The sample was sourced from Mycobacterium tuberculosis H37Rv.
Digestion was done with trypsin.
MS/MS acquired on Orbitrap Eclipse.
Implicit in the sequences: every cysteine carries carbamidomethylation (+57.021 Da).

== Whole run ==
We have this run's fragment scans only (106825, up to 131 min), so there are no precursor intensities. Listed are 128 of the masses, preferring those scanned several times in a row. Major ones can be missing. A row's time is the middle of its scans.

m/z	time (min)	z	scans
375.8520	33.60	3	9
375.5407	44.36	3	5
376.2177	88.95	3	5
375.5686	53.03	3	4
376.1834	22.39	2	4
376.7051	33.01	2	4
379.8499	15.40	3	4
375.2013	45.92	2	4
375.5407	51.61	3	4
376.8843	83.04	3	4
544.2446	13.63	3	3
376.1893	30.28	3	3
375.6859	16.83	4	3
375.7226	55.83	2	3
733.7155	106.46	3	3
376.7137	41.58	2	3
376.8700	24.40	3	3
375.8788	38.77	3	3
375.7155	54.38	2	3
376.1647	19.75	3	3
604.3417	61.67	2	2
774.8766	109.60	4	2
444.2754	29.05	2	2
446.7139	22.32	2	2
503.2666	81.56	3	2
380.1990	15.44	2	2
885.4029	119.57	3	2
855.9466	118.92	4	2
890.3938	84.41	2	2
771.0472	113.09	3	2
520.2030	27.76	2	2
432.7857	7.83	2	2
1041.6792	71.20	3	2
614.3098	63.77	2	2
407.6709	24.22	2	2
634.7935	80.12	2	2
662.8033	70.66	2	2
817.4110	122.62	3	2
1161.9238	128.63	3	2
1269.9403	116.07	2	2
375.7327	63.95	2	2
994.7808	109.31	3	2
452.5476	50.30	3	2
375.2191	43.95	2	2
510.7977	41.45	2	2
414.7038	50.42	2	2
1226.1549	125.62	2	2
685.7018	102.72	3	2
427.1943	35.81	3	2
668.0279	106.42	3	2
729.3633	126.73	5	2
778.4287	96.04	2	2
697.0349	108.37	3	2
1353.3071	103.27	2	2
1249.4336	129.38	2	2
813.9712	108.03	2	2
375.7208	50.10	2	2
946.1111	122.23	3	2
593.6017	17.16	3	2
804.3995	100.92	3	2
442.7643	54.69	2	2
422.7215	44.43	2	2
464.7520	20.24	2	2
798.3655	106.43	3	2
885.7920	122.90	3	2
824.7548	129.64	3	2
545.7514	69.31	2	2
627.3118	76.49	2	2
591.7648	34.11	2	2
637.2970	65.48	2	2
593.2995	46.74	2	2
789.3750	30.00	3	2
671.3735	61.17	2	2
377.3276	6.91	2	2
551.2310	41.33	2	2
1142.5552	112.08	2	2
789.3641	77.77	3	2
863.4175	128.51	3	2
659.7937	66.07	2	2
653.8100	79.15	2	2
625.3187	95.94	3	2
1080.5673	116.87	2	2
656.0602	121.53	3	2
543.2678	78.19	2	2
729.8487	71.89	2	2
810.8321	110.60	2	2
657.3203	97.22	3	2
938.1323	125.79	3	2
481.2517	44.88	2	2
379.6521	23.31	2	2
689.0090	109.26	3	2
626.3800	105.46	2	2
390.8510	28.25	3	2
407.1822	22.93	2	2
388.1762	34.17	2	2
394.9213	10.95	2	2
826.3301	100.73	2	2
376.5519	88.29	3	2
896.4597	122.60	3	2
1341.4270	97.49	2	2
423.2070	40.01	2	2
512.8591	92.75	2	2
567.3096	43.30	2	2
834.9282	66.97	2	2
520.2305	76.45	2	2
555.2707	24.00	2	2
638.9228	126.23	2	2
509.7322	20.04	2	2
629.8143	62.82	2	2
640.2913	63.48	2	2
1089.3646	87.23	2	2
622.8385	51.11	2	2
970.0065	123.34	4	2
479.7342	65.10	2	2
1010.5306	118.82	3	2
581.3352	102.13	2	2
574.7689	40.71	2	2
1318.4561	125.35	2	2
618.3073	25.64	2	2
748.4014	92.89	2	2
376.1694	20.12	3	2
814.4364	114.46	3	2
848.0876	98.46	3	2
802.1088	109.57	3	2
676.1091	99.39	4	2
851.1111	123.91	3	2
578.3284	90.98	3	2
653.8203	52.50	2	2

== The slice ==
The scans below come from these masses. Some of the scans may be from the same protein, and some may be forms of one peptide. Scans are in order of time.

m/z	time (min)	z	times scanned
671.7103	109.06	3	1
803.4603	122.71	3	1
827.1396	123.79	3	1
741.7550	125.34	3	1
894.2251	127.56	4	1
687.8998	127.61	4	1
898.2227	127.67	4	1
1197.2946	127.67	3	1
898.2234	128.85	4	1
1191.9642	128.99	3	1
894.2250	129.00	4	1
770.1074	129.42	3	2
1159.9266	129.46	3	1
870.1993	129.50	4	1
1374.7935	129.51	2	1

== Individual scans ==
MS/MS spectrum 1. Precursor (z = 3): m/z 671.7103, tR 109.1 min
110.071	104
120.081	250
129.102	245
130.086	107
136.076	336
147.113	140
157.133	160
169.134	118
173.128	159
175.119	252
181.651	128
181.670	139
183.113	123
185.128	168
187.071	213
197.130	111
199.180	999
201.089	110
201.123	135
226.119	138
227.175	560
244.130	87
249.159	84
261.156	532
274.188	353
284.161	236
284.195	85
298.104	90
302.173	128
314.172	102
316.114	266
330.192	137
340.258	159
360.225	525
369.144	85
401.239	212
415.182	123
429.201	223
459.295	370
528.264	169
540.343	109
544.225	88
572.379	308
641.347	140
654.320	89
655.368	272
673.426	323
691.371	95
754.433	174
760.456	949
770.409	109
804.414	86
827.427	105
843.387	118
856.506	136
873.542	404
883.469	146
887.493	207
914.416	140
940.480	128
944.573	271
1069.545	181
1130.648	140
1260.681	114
Sequence: LIIAEDVEGEALSTLVVNK
Est. probability: 99%
From: Chaperonin GroEL 2 (groEL2, P9WPE7)
Fragment matches:
129.102  y1-H2O
130.086  y1-NH3
147.113  y1
157.133  int IA-CO
173.128  int LS-CO
183.113  int LS-H2O
185.128  int IA
187.071  int EG
199.180  a2
201.089  int AE
201.123  int LS
227.175  b2
244.130  y2-NH3
261.156  y2
284.161  int LST-H2O
298.104  int AED-H2O
302.173  int LST
314.172  int IAE
316.114  int AED
340.258  b3
360.225  y3
401.239  int STLV
415.182  int AEDV
429.201  int IAED
459.295  y4
540.343  b5
572.379  y5
655.368  b6
673.426  y6
754.433  b7
760.456  y7
856.506  y8-NH3
873.542  y8
883.469  b8
944.573  y9
1069.545  b10
1130.648  y11

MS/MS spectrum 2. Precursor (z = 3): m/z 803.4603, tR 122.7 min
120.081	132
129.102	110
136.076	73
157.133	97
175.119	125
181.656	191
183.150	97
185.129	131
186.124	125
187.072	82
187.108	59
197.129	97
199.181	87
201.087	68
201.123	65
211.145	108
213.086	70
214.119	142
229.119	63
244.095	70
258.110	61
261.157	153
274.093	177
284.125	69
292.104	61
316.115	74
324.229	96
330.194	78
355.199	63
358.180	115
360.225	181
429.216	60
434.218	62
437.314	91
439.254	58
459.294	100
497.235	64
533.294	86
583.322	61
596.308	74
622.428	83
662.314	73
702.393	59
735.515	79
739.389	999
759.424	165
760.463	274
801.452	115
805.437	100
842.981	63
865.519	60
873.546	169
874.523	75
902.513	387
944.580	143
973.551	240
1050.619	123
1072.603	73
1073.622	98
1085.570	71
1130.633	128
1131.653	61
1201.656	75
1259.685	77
Against scan 1, this peptide measures about 395.25 Da heavier. Recurring here: that scan's y2, y3, y4, y7, y8, y9 and y11. Moved by the same mass: that scan's b2 to 622.428 (b6 here), b3 to 735.515 (b7 here), b6 to 1050.619 (b10 here).
Sequence: GKPLLIIAEDVEGEALSTLVVNK
Est. probability: 99%
From: Chaperonin GroEL 2 (groEL2, P9WPE7)
Fragment matches:
129.102  y1-H2O
186.124  b2
258.110  int GEA
261.157  y2
316.115  int AED
324.229  int PLL
360.225  y3
437.314  int PLLI
459.294  y4
622.428  b6
735.515  b7
759.424  b15-H2O^2
760.463  y7
873.546  y8
944.580  y9
1050.619  b10
1073.622  y10
1130.633  y11
1259.685  y12

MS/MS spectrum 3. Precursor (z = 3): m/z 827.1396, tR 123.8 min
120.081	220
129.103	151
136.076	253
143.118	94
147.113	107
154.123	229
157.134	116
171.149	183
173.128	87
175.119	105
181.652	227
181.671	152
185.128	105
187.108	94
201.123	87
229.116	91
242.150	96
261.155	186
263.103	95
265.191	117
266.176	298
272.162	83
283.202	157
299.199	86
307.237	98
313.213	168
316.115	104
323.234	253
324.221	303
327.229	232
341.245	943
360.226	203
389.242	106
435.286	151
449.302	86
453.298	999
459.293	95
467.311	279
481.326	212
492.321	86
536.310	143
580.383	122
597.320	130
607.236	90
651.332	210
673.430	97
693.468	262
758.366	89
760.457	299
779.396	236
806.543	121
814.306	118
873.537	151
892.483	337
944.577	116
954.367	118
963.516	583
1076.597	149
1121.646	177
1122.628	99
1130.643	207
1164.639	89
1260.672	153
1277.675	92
Against scan 2, the neutral mass is about 71.04 Da heavier. Recurring here: that scan's y2, y3, y4, y7, y8, y9 and y11. Shifted by that mass: scan 2's b6 to 693.468 (b7 here), b7 to 806.543 (b8 here), b10 to 1121.646 (b11 here).
Sequence: AGKPLLIIAEDVEGEALSTLVVNK
Est. probability: 99%
From: Chaperonin GroEL 2 (groEL2, P9WPE7)
Fragment matches:
120.081  b3-H2O^2
129.103  y1-H2O
147.113  y1
261.155  y2
360.226  y3
459.293  y4
580.383  b6
673.430  y6
693.468  b7
760.457  y7
806.543  b8
873.537  y8
944.577  y9
1121.646  b11
1130.643  y11

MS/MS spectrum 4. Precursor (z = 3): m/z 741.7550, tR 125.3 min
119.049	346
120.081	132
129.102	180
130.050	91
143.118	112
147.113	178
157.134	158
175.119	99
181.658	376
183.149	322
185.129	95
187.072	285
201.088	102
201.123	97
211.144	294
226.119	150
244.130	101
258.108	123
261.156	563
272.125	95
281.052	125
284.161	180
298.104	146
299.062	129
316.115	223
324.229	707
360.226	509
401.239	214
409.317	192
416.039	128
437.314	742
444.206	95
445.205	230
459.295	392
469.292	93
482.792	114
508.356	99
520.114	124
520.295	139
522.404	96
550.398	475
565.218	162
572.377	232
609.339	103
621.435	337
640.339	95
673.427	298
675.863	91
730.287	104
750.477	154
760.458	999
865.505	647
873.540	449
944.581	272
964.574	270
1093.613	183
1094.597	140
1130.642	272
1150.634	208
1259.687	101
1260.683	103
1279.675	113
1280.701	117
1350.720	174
Against scan 2, the neutral mass is about 185.12 Da lighter. The peaks in common include scan 2's y2, y3, y4, y7, y8, y9, y11 and y12. Moved by the same mass: scan 2's b6 to 437.314 (b4 here), b7 to 550.398 (b5 here), b10 to 865.505 (b8 here).
Sequence: PLLIIAEDVEGEALSTLVVNK
Est. probability: 99%
From: Chaperonin GroEL 2 (groEL2, P9WPE7)
Fragment matches:
129.102  y1-H2O
147.113  y1
157.134  int IA-CO
183.149  a2
185.129  int IA
187.072  int EG
201.088  int AE
201.123  int LS
211.144  b2
244.130  y2-NH3
258.108  int GEA
261.156  y2
298.104  int AED-H2O
316.115  int AED
324.229  b3
360.226  y3
401.239  int STLV
409.317  a4
437.314  b4
459.295  y4
522.404  a5
550.398  b5
572.377  y5
621.435  b6
673.427  y6
750.477  b7
760.458  y7
865.505  b8
873.540  y8
944.581  y9
964.574  b9
1093.613  b10
1130.642  y11
1150.634  b11
1259.687  y12
1260.683  y12 iso1
1279.675  b12
1350.720  b13

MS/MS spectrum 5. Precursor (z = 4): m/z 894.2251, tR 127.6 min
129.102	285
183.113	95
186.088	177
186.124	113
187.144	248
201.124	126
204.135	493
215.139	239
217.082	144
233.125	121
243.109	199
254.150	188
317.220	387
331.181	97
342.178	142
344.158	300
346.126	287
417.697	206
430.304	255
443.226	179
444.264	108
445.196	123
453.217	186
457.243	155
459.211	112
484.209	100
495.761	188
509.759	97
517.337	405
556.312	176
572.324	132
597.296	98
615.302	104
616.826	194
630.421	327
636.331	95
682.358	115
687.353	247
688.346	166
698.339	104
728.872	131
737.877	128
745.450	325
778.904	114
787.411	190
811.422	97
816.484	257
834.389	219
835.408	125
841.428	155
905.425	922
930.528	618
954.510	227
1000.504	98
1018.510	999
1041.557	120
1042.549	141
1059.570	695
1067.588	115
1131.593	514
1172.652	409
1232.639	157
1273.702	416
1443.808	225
Sequence: KAMLQDM(ox)AILTGGQVISEEVGLTLENADLSLLGK
Est. probability: 99%
From: Chaperonin GroEL 2 (groEL2, P9WPE7)
Fragment matches:
129.102  y1-H2O
183.113  b2-NH3
186.088  int GQ
186.124  y2-H2O
187.144  int LT-CO
201.124  int IS
204.135  y2
215.139  int LT
217.082  int SE
243.109  int GGQ
317.220  y3
331.181  b3
342.178  int GGQV
344.158  int TGGQ
346.126  int SEE
417.697  b7^2
430.304  y4
444.264  b4
445.196  int SEEV
453.217  b8^2
459.211  int ISEE
509.759  b9^2
517.337  y5
572.324  b5
616.826  b11^2
630.421  y6
636.331  b12-H2O^2
687.353  b6
728.872  b14-H2O^2
737.877  b14^2
745.450  y7
778.904  b15-NH3^2
787.411  b15^2
816.484  y8
834.389  b7
841.428  b8-CH4SO
905.425  b8
930.528  y9
954.510  b9-CH4SO
1000.504  b9-H2O
1018.510  b9
1041.557  y10-H2O
1042.549  y10-NH3
1059.570  y10
1131.593  b10
1172.652  y11
1232.639  b11
1273.702  y12
1443.808  y14

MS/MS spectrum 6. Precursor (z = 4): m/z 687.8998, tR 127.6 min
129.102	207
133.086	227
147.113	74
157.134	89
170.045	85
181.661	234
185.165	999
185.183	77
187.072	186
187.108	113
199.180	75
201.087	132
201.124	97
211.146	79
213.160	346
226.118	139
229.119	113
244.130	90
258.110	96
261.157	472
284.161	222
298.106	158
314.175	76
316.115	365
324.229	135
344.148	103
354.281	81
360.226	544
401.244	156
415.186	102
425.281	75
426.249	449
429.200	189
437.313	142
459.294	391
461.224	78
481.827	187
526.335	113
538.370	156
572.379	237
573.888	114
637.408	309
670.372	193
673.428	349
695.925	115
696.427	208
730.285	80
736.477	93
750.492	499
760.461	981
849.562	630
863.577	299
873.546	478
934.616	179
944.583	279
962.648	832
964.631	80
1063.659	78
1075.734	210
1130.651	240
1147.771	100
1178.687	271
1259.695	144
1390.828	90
Compared with scan 3, this peptide measures about 269.17 Da heavier. The peaks in common include scan 3's y2, y3, y4, y6, y7, y8, y9 and y11. Shifted by that mass: scan 3's b6 to 849.562 (b9 here), b7 to 962.648 (b10 here), b8 to 1075.734 (b11 here), b11 to 1390.828 (b14 here).
Sequence: VIGAGKPLLIIAEDVEGEALSTLVVNK
Est. probability: 99%
From: Chaperonin GroEL 2 (groEL2, P9WPE7)
Fragment matches:
129.102  y1-H2O
147.113  y1
185.165  a2
187.072  int EG
201.087  int AE
201.124  int LS
211.146  int PL
213.160  b2
229.119  int VE
244.130  y2-NH3
258.110  int GEA
261.157  y2
298.106  int AED-H2O
314.175  int IAE
316.115  int AED
324.229  int PLL
344.148  int EDV
360.226  y3
401.244  int STLV
415.186  int AEDV
425.281  b9^2
429.200  int IAED
437.313  int PLLI
459.294  y4
481.827  b10^2
526.335  b6
538.370  b11^2
572.379  y5
573.888  b12^2
673.428  y6
695.925  b14^2
736.477  b8
760.461  y7
849.562  b9
873.546  y8
944.583  y9
962.648  b10
1075.734  b11
1130.651  y11
1259.695  y12
1390.828  b14

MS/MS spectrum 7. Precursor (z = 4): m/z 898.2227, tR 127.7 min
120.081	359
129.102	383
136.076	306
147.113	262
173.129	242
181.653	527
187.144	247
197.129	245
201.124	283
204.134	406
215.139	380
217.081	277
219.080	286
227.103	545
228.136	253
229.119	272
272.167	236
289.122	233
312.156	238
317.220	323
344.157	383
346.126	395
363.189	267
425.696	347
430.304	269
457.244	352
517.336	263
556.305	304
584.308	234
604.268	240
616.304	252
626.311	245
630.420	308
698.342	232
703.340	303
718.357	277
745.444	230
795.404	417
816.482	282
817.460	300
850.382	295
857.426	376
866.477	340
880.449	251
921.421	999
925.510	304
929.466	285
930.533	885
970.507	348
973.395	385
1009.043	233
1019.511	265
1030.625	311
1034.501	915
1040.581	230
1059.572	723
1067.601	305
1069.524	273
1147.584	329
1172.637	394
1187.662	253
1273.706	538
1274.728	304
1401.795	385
Compared with scan 5, this peptide measures about 15.99 Da heavier. Recurring here: scan 5's y5, y6, y7, y8, y9, y10, y11 and y12. Shifted by that mass, divided by the ion's charge: scan 5's b6 to 703.340, b7 to 850.382, b7^2 to 425.696, b8 to 921.421, b9 to 1034.501.
Sequence: KAM(ox)LQDM(ox)AILTGGQVISEEVGLTLENADLSLLGK
Est. probability: 99%
From: Chaperonin GroEL 2 (groEL2, P9WPE7)
Fragment matches:
129.102  y1-H2O
147.113  y1
173.129  int IS-CO
187.144  int LT-CO
197.129  int LT-H2O
201.124  int IS
204.134  y2
215.139  int LT
217.081  int SE
219.080  int AM(ox)
228.136  int QV
229.119  int EV
317.220  y3
344.157  int TGGQ
346.126  int SEE
425.696  b7^2
430.304  y4
517.336  y5
616.304  b11-NH3^2
630.420  y6
703.340  b6
745.444  y7
795.404  b15^2
816.482  y8
850.382  b7
857.426  b8-CH4SO
921.421  b8
930.533  y9
970.507  b9-CH4SO
1034.501  b9
1059.572  y10
1147.584  b10
1172.637  y11
1273.706  y12

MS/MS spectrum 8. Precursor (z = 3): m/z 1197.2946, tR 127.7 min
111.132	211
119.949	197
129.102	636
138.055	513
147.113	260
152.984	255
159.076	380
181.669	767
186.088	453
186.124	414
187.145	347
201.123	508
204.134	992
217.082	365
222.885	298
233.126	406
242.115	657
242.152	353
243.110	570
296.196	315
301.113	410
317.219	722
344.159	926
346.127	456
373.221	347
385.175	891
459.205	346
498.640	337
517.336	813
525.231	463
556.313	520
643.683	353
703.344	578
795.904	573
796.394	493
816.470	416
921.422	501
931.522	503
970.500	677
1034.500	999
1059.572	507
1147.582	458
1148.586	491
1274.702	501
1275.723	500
Same neutral mass as scan 7, at another charge and at about the same time. The peaks in common include that scan's b9, b10, y1, y2, y3, y5, y8 and y10.
Sequence: KAM(ox)LQDM(ox)AILTGGQVISEEVGLTLENADLSLLGK
Est. probability: 90%
From: Chaperonin GroEL 2 (groEL2, P9WPE7)
Fragment matches:
129.102  y1-H2O
147.113  y1
186.124  y2-H2O
204.134  y2
243.110  int GGQ
301.113  int NAD
317.219  y3
344.159  int TGGQ
346.127  int SEE
373.221  y7^2
459.205  int ISEE
517.336  y5
703.344  b6
816.470  y8
921.422  b8
970.500  b9-CH4SO
1034.500  b9
1059.572  y10
1147.582  b10
1148.586  b10 iso1

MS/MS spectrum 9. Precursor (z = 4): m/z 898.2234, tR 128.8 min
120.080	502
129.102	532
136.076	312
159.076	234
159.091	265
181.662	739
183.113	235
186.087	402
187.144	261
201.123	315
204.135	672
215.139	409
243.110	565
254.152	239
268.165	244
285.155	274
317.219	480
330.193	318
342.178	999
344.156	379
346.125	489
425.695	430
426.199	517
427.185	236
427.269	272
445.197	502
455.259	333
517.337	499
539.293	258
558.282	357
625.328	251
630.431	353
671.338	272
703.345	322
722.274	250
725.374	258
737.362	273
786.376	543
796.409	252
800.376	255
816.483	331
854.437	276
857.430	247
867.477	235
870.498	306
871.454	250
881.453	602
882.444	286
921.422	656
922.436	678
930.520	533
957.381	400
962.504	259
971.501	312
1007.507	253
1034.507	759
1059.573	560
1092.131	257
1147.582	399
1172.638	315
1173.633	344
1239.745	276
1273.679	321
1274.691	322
The same neutral mass as scan 8, in a different charge state. Shared peaks include scan 8's b8, b9, b10, y2, y3, y5, y8 and y10.
Sequence: KAM(ox)LQDM(ox)AILTGGQVISEEVGLTLENADLSLLGK
Est. probability: 90%
From: Chaperonin GroEL 2 (groEL2, P9WPE7)
Fragment matches:
129.102  y1-H2O
183.113  b2-NH3
204.135  y2
243.110  int GGQ
285.155  int GQV
317.219  y3
342.178  int GGQV
344.156  int TGGQ
346.125  int SEE
425.695  b7^2
445.197  int SEEV
517.337  y5
630.431  y6
703.345  b6
737.362  b14-NH3^2
816.483  y8
921.422  b8
930.520  y9
1034.507  b9
1059.573  y10
1147.582  b10
1172.638  y11
1173.633  y11 iso1

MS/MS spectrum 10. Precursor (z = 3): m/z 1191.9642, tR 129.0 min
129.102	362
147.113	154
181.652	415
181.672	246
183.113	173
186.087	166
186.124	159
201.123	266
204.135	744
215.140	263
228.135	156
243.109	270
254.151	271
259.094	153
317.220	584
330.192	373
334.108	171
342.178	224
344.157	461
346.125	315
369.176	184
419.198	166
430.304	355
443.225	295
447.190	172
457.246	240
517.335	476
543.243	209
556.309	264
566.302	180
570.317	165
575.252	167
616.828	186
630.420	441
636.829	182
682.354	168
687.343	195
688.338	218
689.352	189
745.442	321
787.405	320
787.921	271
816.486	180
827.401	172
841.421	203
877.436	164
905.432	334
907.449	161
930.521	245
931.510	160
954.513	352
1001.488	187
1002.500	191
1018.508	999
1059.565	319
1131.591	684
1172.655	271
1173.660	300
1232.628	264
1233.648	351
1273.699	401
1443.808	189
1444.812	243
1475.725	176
Same neutral mass as scan 5, at another charge. Recurring here: that scan's y6, y7, y8, y9, y10, y11, y12 and y14.
Sequence: KAMLQDM(ox)AILTGGQVISEEVGLTLENADLSLLGK
Est. probability: 90%
Also possible: KAM(ox)LQDMAILTGGQVISEEVGLTLENADLSLLGK, probability 10%
From: Chaperonin GroEL 2 (groEL2, P9WPE7)
Fragment matches for the first candidate:
129.102  y1-H2O
147.113  y1
183.113  b2-NH3
186.087  int GQ
186.124  y2-H2O
201.123  int IS
204.135  y2
215.140  int LT
228.135  int QV
243.109  int GGQ
259.094  int EE
317.220  y3
334.108  int DM(ox)A
342.178  int GGQV
344.157  int TGGQ
346.125  int SEE
430.304  y4
447.190  int DM(ox)AI
457.246  y9-NH3^2
517.335  y5
566.302  b10^2
616.828  b11^2
630.420  y6
636.829  b12-NH3^2
687.343  b6
745.442  y7
787.405  b15^2
816.486  y8
841.421  b8-CH4SO
905.432  b8
930.521  y9
954.513  b9-CH4SO
1001.488  b9-NH3
1018.508  b9
1059.565  y10
1131.591  b10
1172.655  y11
1173.660  y11 iso1
1232.628  b11
1273.699  y12
1443.808  y14
1444.812  y14 iso1

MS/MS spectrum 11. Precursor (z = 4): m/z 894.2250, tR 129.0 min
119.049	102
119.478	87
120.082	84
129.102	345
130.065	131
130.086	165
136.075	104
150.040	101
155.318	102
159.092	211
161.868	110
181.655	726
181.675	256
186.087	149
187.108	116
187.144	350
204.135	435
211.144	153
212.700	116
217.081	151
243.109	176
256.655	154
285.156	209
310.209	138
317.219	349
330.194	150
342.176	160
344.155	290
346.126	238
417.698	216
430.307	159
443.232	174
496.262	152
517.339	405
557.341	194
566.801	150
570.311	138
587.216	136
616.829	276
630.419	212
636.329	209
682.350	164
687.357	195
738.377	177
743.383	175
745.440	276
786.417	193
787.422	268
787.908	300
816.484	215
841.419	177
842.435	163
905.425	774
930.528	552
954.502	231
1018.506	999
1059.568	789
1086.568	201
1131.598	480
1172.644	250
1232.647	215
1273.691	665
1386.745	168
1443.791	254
Same neutral mass as scan 10, at another charge and at about the same time. Shared peaks include that scan's y6, y7, y8, y9, y10, y11, y12 and y14.
Sequence: KAMLQDM(ox)AILTGGQVISEEVGLTLENADLSLLGK
Est. probability: 75%
Also possible: KAM(ox)LQDMAILTGGQVISEEVGLTLENADLSLLGK, probability 20%
From: Chaperonin GroEL 2 (groEL2, P9WPE7)
Fragment matches for the first candidate:
129.102  y1-H2O
130.086  y1-NH3
186.087  int GQ
187.108  y2-NH3
204.135  y2
217.081  int SE
243.109  int GGQ
285.156  int GQV
317.219  y3
342.176  int GGQV
344.155  int TGGQ
346.126  int SEE
417.698  b7^2
430.307  y4
517.339  y5
616.829  b11^2
630.419  y6
636.329  b12-H2O^2
687.357  b6
745.440  y7
787.422  b15^2
816.484  y8
905.425  b8
930.528  y9
1018.506  b9
1059.568  y10
1131.598  b10
1172.644  y11
1232.647  b11
1273.691  y12
1443.791  y14

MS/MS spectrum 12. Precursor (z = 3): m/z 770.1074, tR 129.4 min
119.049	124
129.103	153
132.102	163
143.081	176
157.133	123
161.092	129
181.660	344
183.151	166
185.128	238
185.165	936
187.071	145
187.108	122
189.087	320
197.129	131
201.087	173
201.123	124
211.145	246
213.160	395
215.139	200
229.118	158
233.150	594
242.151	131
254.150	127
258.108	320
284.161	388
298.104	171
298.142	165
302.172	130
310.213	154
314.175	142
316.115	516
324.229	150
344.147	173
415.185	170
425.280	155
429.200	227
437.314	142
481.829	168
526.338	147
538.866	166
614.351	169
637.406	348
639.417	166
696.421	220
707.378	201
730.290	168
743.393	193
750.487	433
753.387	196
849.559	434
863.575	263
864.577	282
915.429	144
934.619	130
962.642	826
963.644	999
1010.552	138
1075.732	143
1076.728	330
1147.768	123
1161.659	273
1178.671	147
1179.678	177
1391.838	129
Relative to scan 6, the neutral mass is about 440.27 Da lighter. The peaks in common include scan 6's b2, b6, b9, b9^2, b10, b10^2 and b11.
Sequence: VIGAGKPLLIIAEDVEGEALSTL
Est. probability: 90%
From: Chaperonin GroEL 2 (groEL2, P9WPE7)
Fragment matches:
132.102  y1
185.165  a2
213.160  b2
215.139  y2-H2O
233.150  y2
242.151  int IGA
258.108  int GEA
298.104  int AED-H2O
302.172  y3-H2O
316.115  int AED
324.229  int PLL
344.147  int EDV
415.185  int AEDV
425.280  b9^2
429.200  int IAED
437.314  int PLLI
481.829  b10^2
526.338  b6
849.559  b9
962.642  b10
963.644  b10 iso1
1075.732  b11

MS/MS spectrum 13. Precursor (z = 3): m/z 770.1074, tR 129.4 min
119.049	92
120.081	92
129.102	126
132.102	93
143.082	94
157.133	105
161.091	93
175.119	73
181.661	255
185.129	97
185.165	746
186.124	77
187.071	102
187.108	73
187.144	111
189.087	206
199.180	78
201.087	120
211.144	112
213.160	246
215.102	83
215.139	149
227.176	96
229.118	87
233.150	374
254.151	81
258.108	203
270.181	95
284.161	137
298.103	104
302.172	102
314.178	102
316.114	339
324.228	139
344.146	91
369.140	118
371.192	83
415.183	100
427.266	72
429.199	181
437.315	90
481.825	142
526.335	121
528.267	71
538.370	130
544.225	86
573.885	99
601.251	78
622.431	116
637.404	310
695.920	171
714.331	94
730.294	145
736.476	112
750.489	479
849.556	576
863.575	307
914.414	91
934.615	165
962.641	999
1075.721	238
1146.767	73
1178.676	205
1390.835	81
The same precursor as scan 12 and at about the same time. Shared peaks include that scan's b2, b6, b9, b10, b10^2, b11, y1 and y2.
Sequence: VIGAGKPLLIIAEDVEGEALSTL
Est. probability: 99%
From: Chaperonin GroEL 2 (groEL2, P9WPE7)
Fragment matches:
132.102  y1
157.133  int IA-CO
161.091  int ST-CO
185.129  int IA
185.165  a2
186.124  int GK
187.071  int EG
187.108  int DV-CO
189.087  int ST
199.180  int LL-CO
201.087  int AE
211.144  int PL
213.160  b2
215.102  int DV
215.139  y2-H2O
227.176  int LL
229.118  int VE
233.150  y2
258.108  int GEA
270.181  b3
298.103  int AED-H2O
302.172  y3-H2O
316.114  int AED
324.228  int PLL
344.146  int EDV
371.192  int GEAL
415.183  int AEDV
429.199  int IAED
437.315  int PLLI
481.825  b10^2
526.335  b6
538.370  b11^2
573.885  b12^2
695.920  b14^2
736.476  b8
849.556  b9
962.641  b10
1075.721  b11
1146.767  b12
1390.835  b14

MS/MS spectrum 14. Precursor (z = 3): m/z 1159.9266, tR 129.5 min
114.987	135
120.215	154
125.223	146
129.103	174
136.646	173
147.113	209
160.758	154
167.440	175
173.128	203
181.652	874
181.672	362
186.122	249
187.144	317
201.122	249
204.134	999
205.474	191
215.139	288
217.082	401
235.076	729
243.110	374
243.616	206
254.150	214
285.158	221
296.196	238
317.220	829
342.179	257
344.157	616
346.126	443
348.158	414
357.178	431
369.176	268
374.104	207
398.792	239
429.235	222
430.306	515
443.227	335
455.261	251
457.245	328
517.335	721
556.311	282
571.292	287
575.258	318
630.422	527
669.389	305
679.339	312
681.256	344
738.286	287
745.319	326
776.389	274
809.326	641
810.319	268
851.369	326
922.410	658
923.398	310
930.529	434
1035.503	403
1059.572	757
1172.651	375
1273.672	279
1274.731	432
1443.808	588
Against scan 10, the neutral mass is about 96.11 Da lighter. The peaks in common include that scan's y3, y4, y5, y6, y9, y10, y11 and y14. Shifted by that mass: that scan's b8 to 809.326 (b7 here), b9 to 922.410 (b8 here).
Sequence: AM(diox)LQDM(ox)AILTGGQVISEEVGLTLENADLSLLGK
Est. probability: 85%
From: Chaperonin GroEL 2 (groEL2, P9WPE7)
Fragment matches:
129.103  y1-H2O
147.113  y1
187.144  int LT-CO
204.134  y2
215.139  int LT
217.082  int SE
235.076  b2
243.110  int GGQ
285.158  int GQV
317.220  y3
342.179  int GGQV
344.157  int TGGQ
346.126  int SEE
348.158  b3
357.178  int LQD
429.235  int VISE
430.306  y4
457.245  y9-NH3^2
517.335  y5
630.422  y6
738.286  b6
745.319  b7-CH4SO
809.326  b7
922.410  b8
930.529  y9
1035.503  b9
1059.572  y10
1172.651  y11
1443.808  y14

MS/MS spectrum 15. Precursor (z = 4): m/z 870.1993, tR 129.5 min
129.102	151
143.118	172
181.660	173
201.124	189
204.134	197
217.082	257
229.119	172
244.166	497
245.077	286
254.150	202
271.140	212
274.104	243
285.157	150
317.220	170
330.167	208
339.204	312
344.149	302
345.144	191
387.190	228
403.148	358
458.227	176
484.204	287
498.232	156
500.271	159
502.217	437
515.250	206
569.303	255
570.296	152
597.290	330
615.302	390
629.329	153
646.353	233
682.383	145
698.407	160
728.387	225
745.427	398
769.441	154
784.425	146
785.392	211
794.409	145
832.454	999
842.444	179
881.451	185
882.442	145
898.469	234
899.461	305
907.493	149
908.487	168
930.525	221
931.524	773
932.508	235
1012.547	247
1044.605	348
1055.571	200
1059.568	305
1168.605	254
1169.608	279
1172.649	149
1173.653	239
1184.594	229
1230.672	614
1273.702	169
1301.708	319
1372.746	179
Sequence: AM(diox)LQDM(ox)AILTGGQVISEEVGLTLENADLSLLGK
Est. probability: 30%
From: Chaperonin GroEL 2 (groEL2, P9WPE7), if the peptide is right
Fragment matches:
129.102  y1-H2O
204.134  y2
317.220  y3
930.525  y9
1059.568  y10
1172.649  y11
1273.702  y12

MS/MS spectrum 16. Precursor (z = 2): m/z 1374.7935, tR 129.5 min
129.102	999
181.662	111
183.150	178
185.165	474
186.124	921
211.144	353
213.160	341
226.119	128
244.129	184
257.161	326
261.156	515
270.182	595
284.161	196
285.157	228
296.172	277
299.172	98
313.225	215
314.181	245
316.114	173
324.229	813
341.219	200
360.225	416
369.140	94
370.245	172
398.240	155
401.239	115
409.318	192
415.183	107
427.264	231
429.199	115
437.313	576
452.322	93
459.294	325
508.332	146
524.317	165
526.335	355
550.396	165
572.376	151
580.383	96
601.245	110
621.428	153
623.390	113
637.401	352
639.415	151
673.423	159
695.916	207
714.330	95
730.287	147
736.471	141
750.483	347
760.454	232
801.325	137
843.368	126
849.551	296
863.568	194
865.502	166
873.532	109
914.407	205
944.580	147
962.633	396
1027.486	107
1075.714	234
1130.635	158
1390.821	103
The same neutral mass as scan 6, at another charge, but 2 min later. Shared peaks include that scan's y3, y4, y5, y6, y7, y8, y9 and y11.
Sequence: VIGAGKPLLIIAEDVEGEALSTLVVNK
Est. probability: 99%
From: Chaperonin GroEL 2 (groEL2, P9WPE7)
Fragment matches:
129.102  y1-H2O
185.165  a2
213.160  b2
244.129  y2-NH3
257.161  int AGK
261.156  y2
270.182  b3
299.172  int IGAG
313.225  a4
314.181  int GAGK
316.114  int AED
324.229  int PLL
341.219  b4
360.225  y3
370.245  a5
398.240  b5
401.239  int STLV
415.183  int AEDV
429.199  int IAED
437.313  int PLLI
452.322  int KPLL
459.294  y4
508.332  b6-H2O
526.335  b6
550.396  int PLLII
572.376  y5
621.428  int PLLIIA
623.390  b7
673.423  y6
695.916  b14^2
736.471  b8
760.454  y7
849.551  b9
873.532  y8
944.580  y9
962.633  b10
1075.714  b11
1130.635  y11
1390.821  b14

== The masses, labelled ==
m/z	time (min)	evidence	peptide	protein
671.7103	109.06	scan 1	LIIAEDVEGEALSTLVVNK	groEL2
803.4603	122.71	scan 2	GKPLLIIAEDVEGEALSTLVVNK	groEL2
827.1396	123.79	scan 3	AGKPLLIIAEDVEGEALSTLVVNK	groEL2
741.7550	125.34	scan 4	PLLIIAEDVEGEALSTLVVNK	groEL2
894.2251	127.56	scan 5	KAMLQDM(ox)AILTGGQVISEEVGLTLENADLSLLGK	groEL2
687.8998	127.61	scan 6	VIGAGKPLLIIAEDVEGEALSTLVVNK	groEL2
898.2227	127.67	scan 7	KAM(ox)LQDM(ox)AILTGGQVISEEVGLTLENADLSLLGK	groEL2
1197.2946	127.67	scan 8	KAM(ox)LQDM(ox)AILTGGQVISEEVGLTLENADLSLLGK	groEL2
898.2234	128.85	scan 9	KAM(ox)LQDM(ox)AILTGGQVISEEVGLTLENADLSLLGK	groEL2
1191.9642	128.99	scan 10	KAMLQDM(ox)AILTGGQVISEEVGLTLENADLSLLGK (site uncertain)	groEL2
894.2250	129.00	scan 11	KAMLQDM(ox)AILTGGQVISEEVGLTLENADLSLLGK (site uncertain)	groEL2
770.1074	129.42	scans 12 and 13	VIGAGKPLLIIAEDVEGEALSTL	groEL2
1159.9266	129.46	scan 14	AM(diox)LQDM(ox)AILTGGQVISEEVGLTLENADLSLLGK	groEL2
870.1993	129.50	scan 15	AM(diox)LQDM(ox)AILTGGQVISEEVGLTLENADLSLLGK (only a guess)	groEL2, if the peptide is right
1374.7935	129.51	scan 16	VIGAGKPLLIIAEDVEGEALSTLVVNK	groEL2

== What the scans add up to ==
- Scans 1, 2, 3, 4, 5, 6, 7, 8, 9, 10, 11, 12, 13, 14 and 16: 8 peptides of Chaperonin GroEL 2 (groEL2, P9WPE7). These scans cover residues 238-264 and 284-317 of its 540 residues. Scan 15 may belong here too.